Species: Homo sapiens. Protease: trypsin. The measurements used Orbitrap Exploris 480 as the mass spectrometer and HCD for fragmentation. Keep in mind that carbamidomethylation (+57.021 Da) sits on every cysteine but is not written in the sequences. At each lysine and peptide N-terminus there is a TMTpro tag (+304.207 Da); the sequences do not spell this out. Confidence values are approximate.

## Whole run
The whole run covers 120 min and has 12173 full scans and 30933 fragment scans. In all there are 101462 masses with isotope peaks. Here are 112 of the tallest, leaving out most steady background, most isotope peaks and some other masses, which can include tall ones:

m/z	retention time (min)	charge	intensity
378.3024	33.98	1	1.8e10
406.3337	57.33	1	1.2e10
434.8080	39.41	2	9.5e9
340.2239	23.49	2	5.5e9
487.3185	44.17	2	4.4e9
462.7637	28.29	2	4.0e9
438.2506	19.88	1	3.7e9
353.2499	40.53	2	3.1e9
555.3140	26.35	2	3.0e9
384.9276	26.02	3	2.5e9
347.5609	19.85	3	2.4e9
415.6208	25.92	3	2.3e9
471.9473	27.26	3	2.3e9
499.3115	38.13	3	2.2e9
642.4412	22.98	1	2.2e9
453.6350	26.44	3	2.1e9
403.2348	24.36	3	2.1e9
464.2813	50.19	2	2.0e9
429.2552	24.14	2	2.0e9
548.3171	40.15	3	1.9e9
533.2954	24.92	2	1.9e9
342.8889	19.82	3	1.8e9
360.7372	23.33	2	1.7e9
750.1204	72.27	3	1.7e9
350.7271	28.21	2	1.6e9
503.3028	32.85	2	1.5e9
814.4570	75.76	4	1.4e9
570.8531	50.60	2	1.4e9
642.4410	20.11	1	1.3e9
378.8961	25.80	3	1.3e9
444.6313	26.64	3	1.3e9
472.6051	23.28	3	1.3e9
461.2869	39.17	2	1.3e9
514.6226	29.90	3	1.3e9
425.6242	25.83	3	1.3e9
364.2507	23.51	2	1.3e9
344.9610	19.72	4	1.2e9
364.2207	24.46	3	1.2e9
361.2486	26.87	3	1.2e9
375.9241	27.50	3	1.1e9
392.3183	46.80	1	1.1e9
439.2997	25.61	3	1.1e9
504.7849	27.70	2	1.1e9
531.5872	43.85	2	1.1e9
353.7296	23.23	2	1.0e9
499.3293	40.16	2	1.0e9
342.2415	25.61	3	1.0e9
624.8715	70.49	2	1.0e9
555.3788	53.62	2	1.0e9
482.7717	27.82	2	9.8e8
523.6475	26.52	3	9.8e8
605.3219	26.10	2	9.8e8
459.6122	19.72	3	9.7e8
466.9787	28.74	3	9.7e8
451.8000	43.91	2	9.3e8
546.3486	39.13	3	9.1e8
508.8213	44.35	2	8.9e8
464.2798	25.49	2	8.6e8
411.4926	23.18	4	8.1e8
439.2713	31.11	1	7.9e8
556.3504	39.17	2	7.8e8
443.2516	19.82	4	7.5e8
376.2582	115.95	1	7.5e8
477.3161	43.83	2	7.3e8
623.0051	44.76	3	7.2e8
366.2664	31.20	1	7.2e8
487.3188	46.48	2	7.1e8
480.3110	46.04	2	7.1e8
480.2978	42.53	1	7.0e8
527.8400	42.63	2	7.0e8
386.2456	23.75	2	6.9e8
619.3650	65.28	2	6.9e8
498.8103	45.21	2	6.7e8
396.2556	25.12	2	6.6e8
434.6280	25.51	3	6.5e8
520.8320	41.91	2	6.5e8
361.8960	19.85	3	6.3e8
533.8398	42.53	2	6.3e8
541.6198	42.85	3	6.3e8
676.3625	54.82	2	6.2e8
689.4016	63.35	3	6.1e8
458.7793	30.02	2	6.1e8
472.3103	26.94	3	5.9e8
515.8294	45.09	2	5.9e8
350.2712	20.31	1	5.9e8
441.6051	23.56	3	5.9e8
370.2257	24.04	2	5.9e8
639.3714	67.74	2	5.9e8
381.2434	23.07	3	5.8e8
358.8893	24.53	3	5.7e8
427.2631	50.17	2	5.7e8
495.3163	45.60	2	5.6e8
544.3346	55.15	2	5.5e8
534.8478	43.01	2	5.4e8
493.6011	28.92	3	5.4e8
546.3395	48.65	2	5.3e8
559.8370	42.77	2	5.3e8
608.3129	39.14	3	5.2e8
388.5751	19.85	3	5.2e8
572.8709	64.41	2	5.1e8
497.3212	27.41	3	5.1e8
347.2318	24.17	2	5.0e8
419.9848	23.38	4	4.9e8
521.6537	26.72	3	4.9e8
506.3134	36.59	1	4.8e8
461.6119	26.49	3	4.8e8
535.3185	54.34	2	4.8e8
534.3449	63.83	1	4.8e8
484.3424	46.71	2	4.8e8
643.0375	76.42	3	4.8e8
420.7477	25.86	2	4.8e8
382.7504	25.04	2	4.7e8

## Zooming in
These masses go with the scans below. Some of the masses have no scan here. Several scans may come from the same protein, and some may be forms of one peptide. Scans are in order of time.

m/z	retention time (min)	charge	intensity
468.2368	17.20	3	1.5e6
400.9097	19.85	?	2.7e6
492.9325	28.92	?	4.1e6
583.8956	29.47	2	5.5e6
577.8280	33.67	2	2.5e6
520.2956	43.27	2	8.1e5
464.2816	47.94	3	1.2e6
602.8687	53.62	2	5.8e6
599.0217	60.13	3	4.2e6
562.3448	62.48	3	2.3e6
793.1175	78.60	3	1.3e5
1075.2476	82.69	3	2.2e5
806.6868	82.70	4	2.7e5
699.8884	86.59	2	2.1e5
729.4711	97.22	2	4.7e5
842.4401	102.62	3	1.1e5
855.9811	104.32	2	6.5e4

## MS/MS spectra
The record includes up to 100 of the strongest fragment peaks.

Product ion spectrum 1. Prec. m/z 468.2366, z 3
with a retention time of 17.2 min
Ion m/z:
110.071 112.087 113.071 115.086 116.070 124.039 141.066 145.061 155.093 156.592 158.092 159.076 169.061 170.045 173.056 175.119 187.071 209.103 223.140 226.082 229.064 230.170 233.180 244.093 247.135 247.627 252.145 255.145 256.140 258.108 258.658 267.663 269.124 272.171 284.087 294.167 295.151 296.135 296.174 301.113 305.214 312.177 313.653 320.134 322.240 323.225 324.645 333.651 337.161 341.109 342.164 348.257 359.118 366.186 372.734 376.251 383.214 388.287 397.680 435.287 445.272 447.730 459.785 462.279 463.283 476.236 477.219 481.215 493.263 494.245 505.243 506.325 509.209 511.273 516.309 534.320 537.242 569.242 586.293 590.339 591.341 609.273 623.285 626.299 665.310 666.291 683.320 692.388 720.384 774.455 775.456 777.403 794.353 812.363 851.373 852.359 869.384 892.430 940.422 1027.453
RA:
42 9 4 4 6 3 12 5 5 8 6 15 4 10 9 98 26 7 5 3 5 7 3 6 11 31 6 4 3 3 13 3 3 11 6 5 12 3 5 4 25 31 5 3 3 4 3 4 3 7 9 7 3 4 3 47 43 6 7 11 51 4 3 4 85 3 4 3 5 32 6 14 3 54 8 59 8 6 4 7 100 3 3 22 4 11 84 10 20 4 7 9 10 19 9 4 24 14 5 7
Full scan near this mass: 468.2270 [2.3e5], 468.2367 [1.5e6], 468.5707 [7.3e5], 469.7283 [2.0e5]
First choice: ASAGEGDQAHR
Conf.: confident, 99%
Labelled peaks: 110.071 [Imm-H], 112.087 [Imm-R-NH3], 141.066 [internal SA-H2O], 145.061 [internal GD-CO], 156.592 [y2²⁺], 158.092 [y1-NH3], 159.076 [internal SA], 169.061 [internal GE-H2O], 173.056 [internal GD], 175.119 [y1], 187.071 [internal GE], 209.103 [internal AH], 244.093 [internal DQ], 247.627 [y4-NH3²⁺], 256.140 [y4²⁺], 258.108 [internal AGE], 294.167 [y2-H2O], 295.151 [y2-NH3], 301.113 [internal GDQ], 305.214 [cleaved tag], 312.177 [y2], 313.653 [y5²⁺], 333.651 [y6-NH3²⁺], 337.161 [internal QAH], 342.164 [y6²⁺], 348.257 [a1], 359.118 [internal GEGD], 366.186 [y3-NH3], 376.251 [b1], 383.214 [y3], 397.680 [y7-H2O²⁺], 435.287 [a2], 445.272 [b2-H2O], 463.283 [b2], 493.263 [y4-H2O], 494.245 [y4-NH3], 506.325 [a3], 511.273 [y4], 516.309 [b3-H2O], 534.320 [b3], 591.341 [b4], 609.273 [y5-NH3], 626.299 [y5], 665.310 [y6-H2O], 666.291 [y6-NH3], 683.320 [y6], 692.388 [a5], 720.384 [b5], 777.403 [b6], 794.353 [y7-H2O], 812.363 [y7], 851.373 [y8-H2O], 852.359 [y8-NH3], 869.384 [y8], 892.430 [b7], 940.422 [y9], 1027.453 [y10]

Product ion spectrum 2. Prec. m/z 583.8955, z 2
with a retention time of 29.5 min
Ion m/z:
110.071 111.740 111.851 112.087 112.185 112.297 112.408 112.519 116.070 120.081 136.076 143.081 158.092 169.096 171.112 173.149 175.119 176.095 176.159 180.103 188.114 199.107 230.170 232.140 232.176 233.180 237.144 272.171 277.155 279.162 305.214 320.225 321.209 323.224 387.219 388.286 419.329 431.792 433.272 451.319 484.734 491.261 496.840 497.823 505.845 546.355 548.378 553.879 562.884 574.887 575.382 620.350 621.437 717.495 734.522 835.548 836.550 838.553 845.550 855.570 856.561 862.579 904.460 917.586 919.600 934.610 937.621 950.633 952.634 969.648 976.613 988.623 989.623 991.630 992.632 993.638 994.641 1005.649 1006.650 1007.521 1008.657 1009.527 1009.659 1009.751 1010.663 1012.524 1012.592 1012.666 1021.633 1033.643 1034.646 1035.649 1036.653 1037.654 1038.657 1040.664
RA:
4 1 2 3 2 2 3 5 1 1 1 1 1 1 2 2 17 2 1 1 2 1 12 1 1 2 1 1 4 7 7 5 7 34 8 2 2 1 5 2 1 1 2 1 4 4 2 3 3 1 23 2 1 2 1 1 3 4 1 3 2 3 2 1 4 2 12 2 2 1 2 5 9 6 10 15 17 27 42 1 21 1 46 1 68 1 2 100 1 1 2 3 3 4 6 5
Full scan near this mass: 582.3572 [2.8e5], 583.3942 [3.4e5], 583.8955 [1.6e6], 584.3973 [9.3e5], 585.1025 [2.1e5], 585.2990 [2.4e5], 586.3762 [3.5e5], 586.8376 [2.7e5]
First choice: no peptide assigned

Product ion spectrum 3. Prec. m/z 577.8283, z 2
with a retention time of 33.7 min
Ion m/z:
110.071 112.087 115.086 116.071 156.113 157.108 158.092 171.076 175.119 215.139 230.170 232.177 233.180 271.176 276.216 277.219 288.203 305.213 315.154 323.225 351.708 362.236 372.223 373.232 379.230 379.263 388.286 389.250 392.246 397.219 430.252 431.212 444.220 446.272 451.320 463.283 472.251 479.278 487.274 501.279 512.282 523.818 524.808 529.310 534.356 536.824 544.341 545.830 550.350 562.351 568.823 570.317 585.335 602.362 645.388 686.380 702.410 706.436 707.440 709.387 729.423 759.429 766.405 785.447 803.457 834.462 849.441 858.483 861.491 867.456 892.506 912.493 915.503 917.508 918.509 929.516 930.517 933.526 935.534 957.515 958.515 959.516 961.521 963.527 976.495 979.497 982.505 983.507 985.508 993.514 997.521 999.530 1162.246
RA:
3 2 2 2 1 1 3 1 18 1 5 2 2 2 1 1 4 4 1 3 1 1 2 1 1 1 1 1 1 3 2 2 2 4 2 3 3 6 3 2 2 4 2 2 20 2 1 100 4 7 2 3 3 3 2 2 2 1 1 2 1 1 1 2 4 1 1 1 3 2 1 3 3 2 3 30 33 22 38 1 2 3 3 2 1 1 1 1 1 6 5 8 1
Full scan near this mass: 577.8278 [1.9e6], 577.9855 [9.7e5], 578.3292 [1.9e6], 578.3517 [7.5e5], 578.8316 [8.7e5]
First choice: GTVM[+15.9949]GTLR
Conf.: confident, 99%
Labelled peaks: 112.087 [Imm-R-NH3], 157.108 [y1-H2O], 158.092 [y1-NH3], 175.119 [y1], 271.176 [y2-NH3], 288.203 [y2], 305.213 [cleaved tag], 362.236 [b1], 372.223 [y3-NH3], 389.250 [y3], 397.219 [y7²⁺], 446.272 [y4], 463.283 [b2], 529.310 [y5-CH4SO], 534.356 [a3], 544.341 [b3-H2O], 545.830 [p-CH4SO²⁺], 562.351 [b3], 568.823 [p-H2O²⁺], 645.388 [b4-CH4SO], 702.410 [b5-CH4SO], 709.387 [b4], 729.423 [y7-CH4SO], 766.405 [b5], 803.457 [b6-CH4SO], 849.441 [b6-H2O], 867.456 [b6]

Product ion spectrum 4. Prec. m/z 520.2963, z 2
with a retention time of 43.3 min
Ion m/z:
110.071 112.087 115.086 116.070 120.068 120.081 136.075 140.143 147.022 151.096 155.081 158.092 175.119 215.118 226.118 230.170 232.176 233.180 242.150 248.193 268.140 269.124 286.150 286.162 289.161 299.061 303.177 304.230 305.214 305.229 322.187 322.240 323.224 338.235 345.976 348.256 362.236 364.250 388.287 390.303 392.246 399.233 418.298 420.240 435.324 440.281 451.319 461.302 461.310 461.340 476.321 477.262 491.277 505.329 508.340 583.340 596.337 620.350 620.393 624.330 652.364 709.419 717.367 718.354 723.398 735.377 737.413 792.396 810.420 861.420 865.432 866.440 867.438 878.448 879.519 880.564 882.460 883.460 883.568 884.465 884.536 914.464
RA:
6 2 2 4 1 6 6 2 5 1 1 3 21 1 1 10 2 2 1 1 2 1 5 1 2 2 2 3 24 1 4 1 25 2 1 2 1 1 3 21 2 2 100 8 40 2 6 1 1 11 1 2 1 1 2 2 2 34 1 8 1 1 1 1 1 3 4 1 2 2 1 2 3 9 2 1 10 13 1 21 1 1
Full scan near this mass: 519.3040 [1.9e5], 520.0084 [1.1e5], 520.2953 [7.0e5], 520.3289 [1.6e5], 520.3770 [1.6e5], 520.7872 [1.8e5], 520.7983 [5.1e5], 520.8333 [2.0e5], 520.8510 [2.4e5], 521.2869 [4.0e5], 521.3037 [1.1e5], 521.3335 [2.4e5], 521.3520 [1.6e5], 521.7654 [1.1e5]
First choice: none found

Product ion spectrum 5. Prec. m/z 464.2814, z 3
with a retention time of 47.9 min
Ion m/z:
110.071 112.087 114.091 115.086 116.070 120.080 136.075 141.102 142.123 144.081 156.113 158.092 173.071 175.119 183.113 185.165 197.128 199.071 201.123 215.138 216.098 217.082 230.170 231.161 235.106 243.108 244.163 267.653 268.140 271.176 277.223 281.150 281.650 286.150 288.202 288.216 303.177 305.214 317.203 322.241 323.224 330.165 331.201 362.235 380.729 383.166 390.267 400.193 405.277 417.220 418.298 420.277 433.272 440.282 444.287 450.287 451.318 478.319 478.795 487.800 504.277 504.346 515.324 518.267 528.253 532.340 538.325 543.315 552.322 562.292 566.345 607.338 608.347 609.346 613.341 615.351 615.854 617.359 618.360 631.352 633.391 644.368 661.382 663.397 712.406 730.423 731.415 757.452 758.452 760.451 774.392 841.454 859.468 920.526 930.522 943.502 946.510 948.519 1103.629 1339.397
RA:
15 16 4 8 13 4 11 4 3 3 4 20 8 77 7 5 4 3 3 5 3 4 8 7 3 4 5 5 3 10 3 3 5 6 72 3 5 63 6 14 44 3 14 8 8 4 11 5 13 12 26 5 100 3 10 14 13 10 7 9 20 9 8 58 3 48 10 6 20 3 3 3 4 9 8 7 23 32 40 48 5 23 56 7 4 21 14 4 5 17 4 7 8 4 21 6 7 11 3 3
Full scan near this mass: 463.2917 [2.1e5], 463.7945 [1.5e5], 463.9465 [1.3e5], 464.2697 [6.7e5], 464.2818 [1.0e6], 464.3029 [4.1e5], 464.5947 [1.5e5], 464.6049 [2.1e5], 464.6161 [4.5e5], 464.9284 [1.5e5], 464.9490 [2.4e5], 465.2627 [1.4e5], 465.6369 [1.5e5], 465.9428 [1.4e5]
First choice: RAEIISEIR
Conf.: confident, 99%
Labelled peaks: 112.087 [Imm-R-NH3], 158.092 [y1-NH3], 175.119 [y1], 231.161 [b1²⁺], 271.176 [y2-NH3], 288.202 [y2], 305.214 [cleaved tag], 330.165 [internal ISE], 331.201 [b3²⁺], 444.287 [b5²⁺], 478.795 [b6-H2O²⁺], 487.800 [b6²⁺], 504.277 [y4], 515.324 [b2-NH3], 543.315 [b7-H2O²⁺], 552.322 [b7²⁺], 617.359 [y5], 644.368 [b3-NH3], 757.452 [b4-NH3], 930.522 [y8], 1103.629 [b7]
Likely interfering peptide: QVEVLTNQR (3+), giving 303.177 [y2], 417.220 [y3], 518.267 [y4], 532.340 [b2], 631.352 [y5], 661.382 [b3], 730.423 [y6], 760.451 [b4]

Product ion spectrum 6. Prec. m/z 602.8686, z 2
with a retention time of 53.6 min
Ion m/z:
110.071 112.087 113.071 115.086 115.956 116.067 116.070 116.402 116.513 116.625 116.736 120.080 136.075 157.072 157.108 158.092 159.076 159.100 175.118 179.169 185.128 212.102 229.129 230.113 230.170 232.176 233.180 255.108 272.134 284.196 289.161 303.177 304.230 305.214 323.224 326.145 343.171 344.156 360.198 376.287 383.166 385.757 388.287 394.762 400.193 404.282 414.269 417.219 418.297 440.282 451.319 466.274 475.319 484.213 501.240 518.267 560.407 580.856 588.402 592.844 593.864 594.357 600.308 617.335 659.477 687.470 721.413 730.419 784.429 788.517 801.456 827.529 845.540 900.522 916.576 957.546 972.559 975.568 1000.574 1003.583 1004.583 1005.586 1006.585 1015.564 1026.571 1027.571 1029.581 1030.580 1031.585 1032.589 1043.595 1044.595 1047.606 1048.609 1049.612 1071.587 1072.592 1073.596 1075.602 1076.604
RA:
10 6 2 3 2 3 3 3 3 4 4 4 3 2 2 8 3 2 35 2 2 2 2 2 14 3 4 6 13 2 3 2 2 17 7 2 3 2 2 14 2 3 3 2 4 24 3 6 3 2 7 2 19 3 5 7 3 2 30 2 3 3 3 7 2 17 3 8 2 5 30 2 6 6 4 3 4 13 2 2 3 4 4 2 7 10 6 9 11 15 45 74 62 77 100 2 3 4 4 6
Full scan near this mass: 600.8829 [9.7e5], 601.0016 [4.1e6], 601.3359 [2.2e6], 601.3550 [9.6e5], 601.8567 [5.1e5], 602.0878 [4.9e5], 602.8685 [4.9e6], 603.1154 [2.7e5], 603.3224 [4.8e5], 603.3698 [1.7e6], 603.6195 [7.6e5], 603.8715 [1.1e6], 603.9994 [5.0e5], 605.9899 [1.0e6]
First choice: VALVTGANR
Conf.: confident, 99%
Labelled peaks: 112.087 [Imm-R-NH3], 157.108 [y1-H2O], 158.092 [y1-NH3], 175.118 [y1], 212.102 [internal TGA-H2O], 230.113 [internal TGA], 272.134 [y2-NH3], 284.196 [internal ALV], 289.161 [y2], 305.214 [cleaved tag], 343.171 [y3-NH3], 344.156 [internal TGAN], 360.198 [y3], 376.287 [a1], 400.193 [y4-NH3], 404.282 [b1], 417.219 [y4], 475.319 [b2], 501.240 [y5-NH3], 518.267 [y5], 560.407 [a3], 588.402 [b3], 593.864 [p-H2O²⁺], 594.357 [p-NH3²⁺], 600.308 [y6-NH3], 617.335 [y6], 659.477 [a4], 687.470 [b4], 730.419 [y7], 784.429 [y8-NH3], 788.517 [b5], 801.456 [y8], 827.529 [b6-H2O], 845.540 [b6], 916.576 [b7]

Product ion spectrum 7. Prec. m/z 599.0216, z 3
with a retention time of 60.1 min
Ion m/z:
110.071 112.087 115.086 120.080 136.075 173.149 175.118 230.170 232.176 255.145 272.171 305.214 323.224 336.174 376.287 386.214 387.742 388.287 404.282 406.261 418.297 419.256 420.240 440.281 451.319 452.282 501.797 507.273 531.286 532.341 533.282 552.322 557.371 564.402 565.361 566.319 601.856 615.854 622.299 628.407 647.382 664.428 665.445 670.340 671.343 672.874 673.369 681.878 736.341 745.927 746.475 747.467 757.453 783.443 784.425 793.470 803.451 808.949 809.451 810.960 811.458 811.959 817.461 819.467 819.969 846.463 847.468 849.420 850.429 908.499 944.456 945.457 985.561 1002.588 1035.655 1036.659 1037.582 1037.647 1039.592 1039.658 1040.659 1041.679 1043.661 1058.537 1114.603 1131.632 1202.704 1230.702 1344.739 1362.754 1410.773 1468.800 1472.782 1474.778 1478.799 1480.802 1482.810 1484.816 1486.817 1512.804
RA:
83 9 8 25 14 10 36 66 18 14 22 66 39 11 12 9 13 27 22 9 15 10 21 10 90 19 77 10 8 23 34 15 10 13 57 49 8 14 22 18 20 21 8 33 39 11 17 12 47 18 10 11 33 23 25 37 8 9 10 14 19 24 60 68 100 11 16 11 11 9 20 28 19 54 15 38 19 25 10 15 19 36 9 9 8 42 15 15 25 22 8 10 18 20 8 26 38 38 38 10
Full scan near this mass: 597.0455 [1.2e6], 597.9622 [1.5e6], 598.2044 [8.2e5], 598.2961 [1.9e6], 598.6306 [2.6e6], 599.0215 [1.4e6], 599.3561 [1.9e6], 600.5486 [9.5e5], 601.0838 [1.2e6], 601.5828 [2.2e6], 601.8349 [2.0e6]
First choice: LRAELDEVNK
Conf.: confident, 99%
Labelled peaks: 112.087 [Imm-R-NH3], 305.214 [cleaved tag], 323.224 [b3²⁺], 387.742 [b4²⁺], 418.297 [b1], 451.319 [y1], 501.797 [b6²⁺], 557.371 [b2-NH3], 565.361 [y2], 566.319 [b7²⁺], 615.854 [b8²⁺], 628.407 [b3-NH3], 664.428 [y3], 672.874 [b9²⁺], 757.453 [b4-NH3], 793.470 [y4], 908.499 [y5], 985.561 [b6-NH3], 1002.588 [b6], 1114.603 [b7-NH3], 1131.632 [b7], 1202.704 [a8], 1230.702 [b8], 1344.739 [b9]

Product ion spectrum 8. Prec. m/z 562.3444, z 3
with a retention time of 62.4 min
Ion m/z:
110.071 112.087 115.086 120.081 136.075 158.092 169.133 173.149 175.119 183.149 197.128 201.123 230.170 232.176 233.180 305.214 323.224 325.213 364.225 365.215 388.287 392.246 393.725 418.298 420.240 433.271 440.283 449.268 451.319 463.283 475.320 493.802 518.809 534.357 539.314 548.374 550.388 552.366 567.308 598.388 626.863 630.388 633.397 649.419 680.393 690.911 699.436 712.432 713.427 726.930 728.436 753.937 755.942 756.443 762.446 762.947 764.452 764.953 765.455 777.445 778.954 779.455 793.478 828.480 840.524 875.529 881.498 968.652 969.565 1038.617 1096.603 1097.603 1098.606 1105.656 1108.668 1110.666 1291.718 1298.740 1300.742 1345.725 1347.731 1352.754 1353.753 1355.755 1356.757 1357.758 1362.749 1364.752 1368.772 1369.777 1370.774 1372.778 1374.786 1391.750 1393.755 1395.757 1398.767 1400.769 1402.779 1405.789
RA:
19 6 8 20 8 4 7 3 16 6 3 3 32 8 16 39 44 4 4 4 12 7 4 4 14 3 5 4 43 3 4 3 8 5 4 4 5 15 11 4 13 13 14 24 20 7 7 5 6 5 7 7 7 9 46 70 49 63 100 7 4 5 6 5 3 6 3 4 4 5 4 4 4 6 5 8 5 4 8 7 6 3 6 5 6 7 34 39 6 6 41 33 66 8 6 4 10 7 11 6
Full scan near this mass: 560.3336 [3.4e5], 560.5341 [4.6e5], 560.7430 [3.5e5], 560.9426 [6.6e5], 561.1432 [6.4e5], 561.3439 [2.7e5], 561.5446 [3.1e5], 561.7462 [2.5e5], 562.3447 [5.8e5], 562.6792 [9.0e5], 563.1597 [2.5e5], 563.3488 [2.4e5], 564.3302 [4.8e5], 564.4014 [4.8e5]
First choice: DFIISRPTK
Conf.: confident, 99%
Labelled peaks: 112.087 [Imm-R-NH3], 120.081 [Imm-F], 305.214 [cleaved tag], 325.213 [y3²⁺], 392.246 [a1], 420.240 [b1], 451.319 [y1], 518.809 [b6²⁺], 534.357 [y2-H2O], 539.314 [a2], 552.366 [y2], 567.308 [b2], 633.397 [y8²⁺], 649.419 [y3], 680.393 [b3], 793.478 [b4], 875.529 [y5-NH3]

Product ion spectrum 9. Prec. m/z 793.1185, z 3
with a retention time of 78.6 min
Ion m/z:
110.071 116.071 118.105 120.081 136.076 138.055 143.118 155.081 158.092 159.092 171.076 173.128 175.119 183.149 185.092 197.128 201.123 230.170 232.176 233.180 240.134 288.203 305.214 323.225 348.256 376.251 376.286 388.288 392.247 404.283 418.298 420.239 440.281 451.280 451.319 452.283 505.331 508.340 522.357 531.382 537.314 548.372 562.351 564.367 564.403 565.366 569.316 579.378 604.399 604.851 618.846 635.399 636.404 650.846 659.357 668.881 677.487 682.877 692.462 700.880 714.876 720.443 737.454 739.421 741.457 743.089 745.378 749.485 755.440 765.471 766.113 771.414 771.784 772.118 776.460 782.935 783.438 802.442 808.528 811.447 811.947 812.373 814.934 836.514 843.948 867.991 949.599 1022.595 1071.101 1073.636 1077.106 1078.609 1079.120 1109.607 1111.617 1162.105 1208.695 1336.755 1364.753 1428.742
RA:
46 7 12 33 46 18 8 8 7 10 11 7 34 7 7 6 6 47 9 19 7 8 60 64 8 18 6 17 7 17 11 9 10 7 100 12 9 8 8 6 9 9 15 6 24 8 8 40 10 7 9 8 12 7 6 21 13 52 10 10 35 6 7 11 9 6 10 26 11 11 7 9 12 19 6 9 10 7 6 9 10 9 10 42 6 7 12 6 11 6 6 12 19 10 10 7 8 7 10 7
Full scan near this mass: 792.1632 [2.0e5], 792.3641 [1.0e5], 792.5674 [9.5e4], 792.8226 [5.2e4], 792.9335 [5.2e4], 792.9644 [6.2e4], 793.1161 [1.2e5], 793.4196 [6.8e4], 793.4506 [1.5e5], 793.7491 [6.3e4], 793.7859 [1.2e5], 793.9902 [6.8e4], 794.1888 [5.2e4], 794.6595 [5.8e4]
First choice: M[+15.9949]RLESLSYQLSGLQK
Conf.: confident, 99%
Labelled peaks: 136.076 [Imm-Y], 305.214 [cleaved tag], 451.319 [y1], 562.351 [y2-NH3], 569.316 [b7²⁺], 579.378 [y2], 650.846 [b8²⁺], 692.462 [y3], 714.876 [b9²⁺], 749.485 [y4], 771.414 [b10²⁺], 771.784 [p-CH4SO³⁺], 772.118 [p-CH4SO³⁺+i], 814.934 [b11²⁺], 836.514 [y5], 949.599 [y6], 1364.753 [b9-CH4SO], 1428.742 [b9]

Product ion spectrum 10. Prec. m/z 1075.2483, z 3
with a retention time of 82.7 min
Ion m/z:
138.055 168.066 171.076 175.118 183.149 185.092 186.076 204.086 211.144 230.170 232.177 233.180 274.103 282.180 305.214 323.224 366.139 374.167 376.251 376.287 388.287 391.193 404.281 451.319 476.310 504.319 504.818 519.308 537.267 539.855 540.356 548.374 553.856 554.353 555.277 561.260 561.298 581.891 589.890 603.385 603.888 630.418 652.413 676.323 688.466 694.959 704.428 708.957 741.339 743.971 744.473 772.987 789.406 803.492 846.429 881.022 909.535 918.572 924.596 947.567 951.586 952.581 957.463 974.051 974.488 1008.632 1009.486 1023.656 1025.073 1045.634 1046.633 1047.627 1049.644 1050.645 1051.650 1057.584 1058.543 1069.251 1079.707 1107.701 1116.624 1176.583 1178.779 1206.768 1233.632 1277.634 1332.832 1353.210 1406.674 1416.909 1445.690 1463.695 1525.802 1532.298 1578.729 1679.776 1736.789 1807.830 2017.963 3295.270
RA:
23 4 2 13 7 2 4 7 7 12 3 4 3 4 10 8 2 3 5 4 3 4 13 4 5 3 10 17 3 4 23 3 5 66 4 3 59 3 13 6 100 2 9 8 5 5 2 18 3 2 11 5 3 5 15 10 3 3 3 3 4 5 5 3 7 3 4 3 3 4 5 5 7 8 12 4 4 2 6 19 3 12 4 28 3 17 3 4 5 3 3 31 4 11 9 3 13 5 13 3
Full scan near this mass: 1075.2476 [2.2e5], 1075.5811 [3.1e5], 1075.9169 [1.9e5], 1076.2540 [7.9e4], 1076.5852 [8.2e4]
First choice: VDKGVVPLAGTDGETTTQGLDGLSER
Conf.: confident, 99%
Labelled peaks: 175.118 [y1], 183.149 [internal PL-CO], 211.144 [internal PL], 274.103 [internal GTD], 282.180 [internal PLA], 305.214 [cleaved tag], 374.167 [y3-NH3], 376.287 [a1], 391.193 [y3], 404.281 [b1], 476.310 [b3²⁺], 504.818 [b4²⁺], 519.308 [b2], 554.353 [b5²⁺], 555.277 [internal PLAGTD], 561.298 [y5], 603.888 [b6²⁺], 652.413 [b7²⁺], 676.323 [y6], 688.466 [internal KGVV], 704.428 [internal DKGV], 708.957 [b8²⁺], 744.473 [b9²⁺], 772.987 [b10²⁺], 789.406 [y7], 846.429 [y8], 881.022 [b12²⁺], 909.535 [b13²⁺], 957.463 [y9-NH3], 974.051 [b14²⁺], 974.488 [y9], 1008.632 [b4], 1009.486 [y20²⁺], 1069.251 [p-H2O³⁺], 1079.707 [a5], 1107.701 [b5], 1116.624 [b17-H2O²⁺], 1176.583 [y11], 1178.779 [a6], 1206.768 [b6], 1277.634 [y12], 1353.210 [y24²⁺], 1406.674 [y13], 1416.909 [b8], 1445.690 [y14-H2O], 1463.695 [y14], 1578.729 [y15], 1679.776 [y16], 1736.789 [y17], 1807.830 [y18], 2017.963 [y20]

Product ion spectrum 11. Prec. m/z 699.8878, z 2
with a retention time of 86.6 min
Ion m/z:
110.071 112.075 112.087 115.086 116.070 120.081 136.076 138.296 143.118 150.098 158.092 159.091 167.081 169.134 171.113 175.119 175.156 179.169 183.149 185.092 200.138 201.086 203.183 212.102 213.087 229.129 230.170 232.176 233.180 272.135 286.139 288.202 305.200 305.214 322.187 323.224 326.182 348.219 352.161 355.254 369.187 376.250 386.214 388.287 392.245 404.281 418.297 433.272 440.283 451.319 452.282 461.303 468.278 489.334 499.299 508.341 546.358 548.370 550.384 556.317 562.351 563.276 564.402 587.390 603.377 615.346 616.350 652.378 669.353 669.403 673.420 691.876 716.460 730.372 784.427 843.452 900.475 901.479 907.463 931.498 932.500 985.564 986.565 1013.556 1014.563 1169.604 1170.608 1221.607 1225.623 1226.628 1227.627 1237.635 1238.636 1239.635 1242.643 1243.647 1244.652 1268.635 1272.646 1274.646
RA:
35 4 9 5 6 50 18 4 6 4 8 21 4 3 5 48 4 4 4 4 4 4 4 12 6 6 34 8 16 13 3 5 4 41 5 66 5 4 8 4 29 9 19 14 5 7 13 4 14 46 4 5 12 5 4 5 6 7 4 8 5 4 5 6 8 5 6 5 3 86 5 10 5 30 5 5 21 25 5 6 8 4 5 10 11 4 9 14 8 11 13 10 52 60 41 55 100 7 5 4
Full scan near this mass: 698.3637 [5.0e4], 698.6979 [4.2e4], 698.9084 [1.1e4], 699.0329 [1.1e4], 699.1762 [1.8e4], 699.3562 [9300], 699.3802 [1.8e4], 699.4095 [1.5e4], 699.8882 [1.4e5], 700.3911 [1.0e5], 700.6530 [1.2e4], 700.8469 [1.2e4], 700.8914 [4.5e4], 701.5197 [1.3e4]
First choice: YFDLGLPNR
Conf.: confident, 99%
Labelled peaks: 112.087 [Imm-R-NH3], 120.081 [Imm-F], 136.076 [Imm-Y], 158.092 [y1-NH3], 175.119 [y1], 272.135 [y2-NH3], 286.139 [internal DLG], 305.214 [cleaved tag], 369.187 [y3-NH3], 386.214 [y3], 440.283 [a1], 468.278 [b1], 499.299 [y4], 556.317 [y5], 615.346 [b2], 652.378 [y6-NH3], 669.403 [y6], 730.372 [b3], 784.427 [y7], 843.452 [b4], 900.475 [b5], 931.498 [y8], 985.564 [a6], 986.565 [a6+i], 1013.556 [b6], 1014.563 [b6+i]

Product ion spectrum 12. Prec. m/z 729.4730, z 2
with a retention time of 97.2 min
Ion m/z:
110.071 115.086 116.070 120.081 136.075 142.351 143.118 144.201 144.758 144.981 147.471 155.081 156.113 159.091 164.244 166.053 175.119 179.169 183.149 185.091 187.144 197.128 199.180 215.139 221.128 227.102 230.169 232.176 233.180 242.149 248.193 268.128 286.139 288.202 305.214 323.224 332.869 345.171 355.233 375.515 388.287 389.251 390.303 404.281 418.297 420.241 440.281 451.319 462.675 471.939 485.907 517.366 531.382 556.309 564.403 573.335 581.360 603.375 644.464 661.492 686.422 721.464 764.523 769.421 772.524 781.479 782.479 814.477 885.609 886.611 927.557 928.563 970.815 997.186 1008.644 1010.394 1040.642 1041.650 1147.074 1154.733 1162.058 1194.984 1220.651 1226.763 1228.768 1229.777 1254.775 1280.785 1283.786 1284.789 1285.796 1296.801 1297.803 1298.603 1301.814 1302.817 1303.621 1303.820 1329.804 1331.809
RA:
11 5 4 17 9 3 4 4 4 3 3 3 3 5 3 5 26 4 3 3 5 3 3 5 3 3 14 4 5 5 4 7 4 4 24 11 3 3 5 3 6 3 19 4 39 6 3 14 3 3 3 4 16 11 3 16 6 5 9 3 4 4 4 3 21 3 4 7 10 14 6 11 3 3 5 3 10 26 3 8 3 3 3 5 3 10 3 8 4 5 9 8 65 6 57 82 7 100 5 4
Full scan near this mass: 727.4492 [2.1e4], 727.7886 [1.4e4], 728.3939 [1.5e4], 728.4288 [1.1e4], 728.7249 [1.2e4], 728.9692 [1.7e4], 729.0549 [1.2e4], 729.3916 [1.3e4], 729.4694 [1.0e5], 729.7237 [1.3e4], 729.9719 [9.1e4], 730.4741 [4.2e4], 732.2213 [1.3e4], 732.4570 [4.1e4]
First choice: LLLQIPSTIR
Conf.: confident, 99%
Labelled peaks: 175.119 [y1], 268.128 [internal PST-H2O], 286.139 [internal PST], 288.202 [y2], 305.214 [cleaved tag], 355.233 [internal LLQ], 389.251 [y3], 390.303 [a1], 418.297 [b1], 531.382 [b2], 556.309 [y5-NH3], 573.335 [y5], 644.464 [b3], 686.422 [y6], 772.524 [b4], 814.477 [y7], 885.609 [b5], 927.557 [y8], 1040.642 [y9]

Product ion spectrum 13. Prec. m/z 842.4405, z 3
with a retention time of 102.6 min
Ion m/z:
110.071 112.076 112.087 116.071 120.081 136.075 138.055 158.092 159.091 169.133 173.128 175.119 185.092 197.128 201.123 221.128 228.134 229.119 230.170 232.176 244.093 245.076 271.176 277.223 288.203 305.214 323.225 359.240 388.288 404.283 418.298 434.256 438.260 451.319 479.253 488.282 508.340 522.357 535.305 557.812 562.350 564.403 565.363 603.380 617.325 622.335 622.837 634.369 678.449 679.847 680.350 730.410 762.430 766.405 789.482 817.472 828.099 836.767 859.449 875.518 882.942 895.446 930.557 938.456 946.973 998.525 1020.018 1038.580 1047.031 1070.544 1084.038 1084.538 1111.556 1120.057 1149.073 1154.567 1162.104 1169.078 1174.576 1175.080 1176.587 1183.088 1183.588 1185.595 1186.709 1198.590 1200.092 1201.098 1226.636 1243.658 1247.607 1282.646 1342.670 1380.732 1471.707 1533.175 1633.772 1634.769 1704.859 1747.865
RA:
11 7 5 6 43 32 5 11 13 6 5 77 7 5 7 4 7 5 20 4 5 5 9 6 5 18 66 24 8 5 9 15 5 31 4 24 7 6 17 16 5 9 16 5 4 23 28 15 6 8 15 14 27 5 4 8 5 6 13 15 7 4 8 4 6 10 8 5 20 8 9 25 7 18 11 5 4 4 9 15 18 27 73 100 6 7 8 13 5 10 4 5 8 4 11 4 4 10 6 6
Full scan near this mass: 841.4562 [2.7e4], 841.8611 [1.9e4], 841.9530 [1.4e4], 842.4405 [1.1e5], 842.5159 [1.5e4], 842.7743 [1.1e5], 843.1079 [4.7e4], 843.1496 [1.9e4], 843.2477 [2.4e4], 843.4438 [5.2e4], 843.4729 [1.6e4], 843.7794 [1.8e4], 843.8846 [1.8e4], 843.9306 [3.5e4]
First choice: ETVQLYEDEVRELEEALR
Conf.: confident, 99%
Labelled peaks: 112.087 [Imm-R-NH3], 136.075 [Imm-Y], 158.092 [y1-NH3], 175.119 [y1], 271.176 [y2-NH3], 288.203 [y2], 305.214 [cleaved tag], 359.240 [y3], 434.256 [b1], 488.282 [y4], 535.305 [b2], 557.812 [y9²⁺], 617.325 [y5], 622.335 [y10²⁺], 622.837 [y10²⁺+i], 634.369 [b3], 679.847 [y11²⁺], 730.410 [y6], 762.430 [b4], 836.767 [p-NH3³⁺], 859.449 [y7], 875.518 [b5], 998.525 [y8-NH3], 1038.580 [b6], 1084.038 [b15²⁺], 1226.636 [y10-NH3], 1243.658 [y10], 1282.646 [b8], 1633.772 [y13-NH3]

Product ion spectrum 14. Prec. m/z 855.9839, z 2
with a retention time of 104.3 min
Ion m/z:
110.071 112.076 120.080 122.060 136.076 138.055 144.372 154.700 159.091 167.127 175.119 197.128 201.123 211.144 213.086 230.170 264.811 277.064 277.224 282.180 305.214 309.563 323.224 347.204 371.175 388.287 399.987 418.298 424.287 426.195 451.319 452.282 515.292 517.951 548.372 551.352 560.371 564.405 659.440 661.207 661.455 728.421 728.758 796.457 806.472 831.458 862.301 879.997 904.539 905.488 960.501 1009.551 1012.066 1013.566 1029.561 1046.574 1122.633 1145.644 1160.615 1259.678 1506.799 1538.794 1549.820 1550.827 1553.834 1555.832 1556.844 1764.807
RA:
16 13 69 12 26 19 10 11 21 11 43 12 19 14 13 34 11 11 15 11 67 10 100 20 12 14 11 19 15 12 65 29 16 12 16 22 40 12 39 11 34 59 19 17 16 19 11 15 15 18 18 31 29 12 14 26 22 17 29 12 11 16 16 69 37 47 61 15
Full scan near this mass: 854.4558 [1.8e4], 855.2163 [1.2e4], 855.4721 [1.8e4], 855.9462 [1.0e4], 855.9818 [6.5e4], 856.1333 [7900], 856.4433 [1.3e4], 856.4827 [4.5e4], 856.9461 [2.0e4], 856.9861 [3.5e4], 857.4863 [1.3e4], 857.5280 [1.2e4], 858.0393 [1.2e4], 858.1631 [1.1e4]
First choice: FVTVEELLETAR
Conf.: confident, 99%
Labelled peaks: 120.080 [Imm-F], 175.119 [y1], 305.214 [cleaved tag], 347.204 [y3], 424.287 [a1], 452.282 [b1], 551.352 [b2], 831.458 [y7], 960.501 [y8], 1009.551 [b6], 1122.633 [b7], 1160.615 [y10], 1259.678 [y11]

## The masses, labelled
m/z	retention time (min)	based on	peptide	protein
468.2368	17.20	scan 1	ASAGEGDQAHR	SYNM
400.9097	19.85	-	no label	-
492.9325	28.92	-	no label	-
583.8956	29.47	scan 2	no label	-
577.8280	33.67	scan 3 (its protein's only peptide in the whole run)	GTVM[+15.9949]GTLR	MFSD10 (rests on one peptide)
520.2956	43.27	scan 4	no label	-
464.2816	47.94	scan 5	RAEIISEIR	OAS3
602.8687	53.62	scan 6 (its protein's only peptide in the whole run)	VALVTGANR	CBR3 (rests on one peptide)
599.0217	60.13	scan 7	LRAELDEVNK	LMNB2
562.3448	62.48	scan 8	DFIISRPTK	OAS3
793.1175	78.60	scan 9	M[+15.9949]RLESLSYQLSGLQK	LMNB2
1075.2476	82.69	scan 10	VDKGVVPLAGTDGETTTQGLDGLSER	ALDOC
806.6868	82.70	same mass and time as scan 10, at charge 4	VDKGVVPLAGTDGETTTQGLDGLSER	ALDOC
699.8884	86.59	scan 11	YFDLGLPNR	IDH2
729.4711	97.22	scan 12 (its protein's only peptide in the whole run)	LLLQIPSTIR	EXT1 (rests on one peptide)
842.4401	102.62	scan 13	ETVQLYEDEVRELEEALR	SYNM
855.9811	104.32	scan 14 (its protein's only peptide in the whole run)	FVTVEELLETAR	TCP11L1 (rests on one peptide)

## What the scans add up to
- Scans 1 and 13: 2 peptides of Synemin (SYNM, O15061). These scans cover residues 197-214 and 1507-1517 of its 1565 residues.
- Scans 5 and 8: 2 peptides of 2'-5'-oligoadenylate synthase 3 (OAS3, Q9Y6K5). These scans cover residues 836-844 and 933-941 of its 1087 residues.
- Scans 7 and 9: 2 peptides of Lamin-B2 (LMNB2, Q03252). These scans cover residues 124-133 and 312-326 of its 620 residues.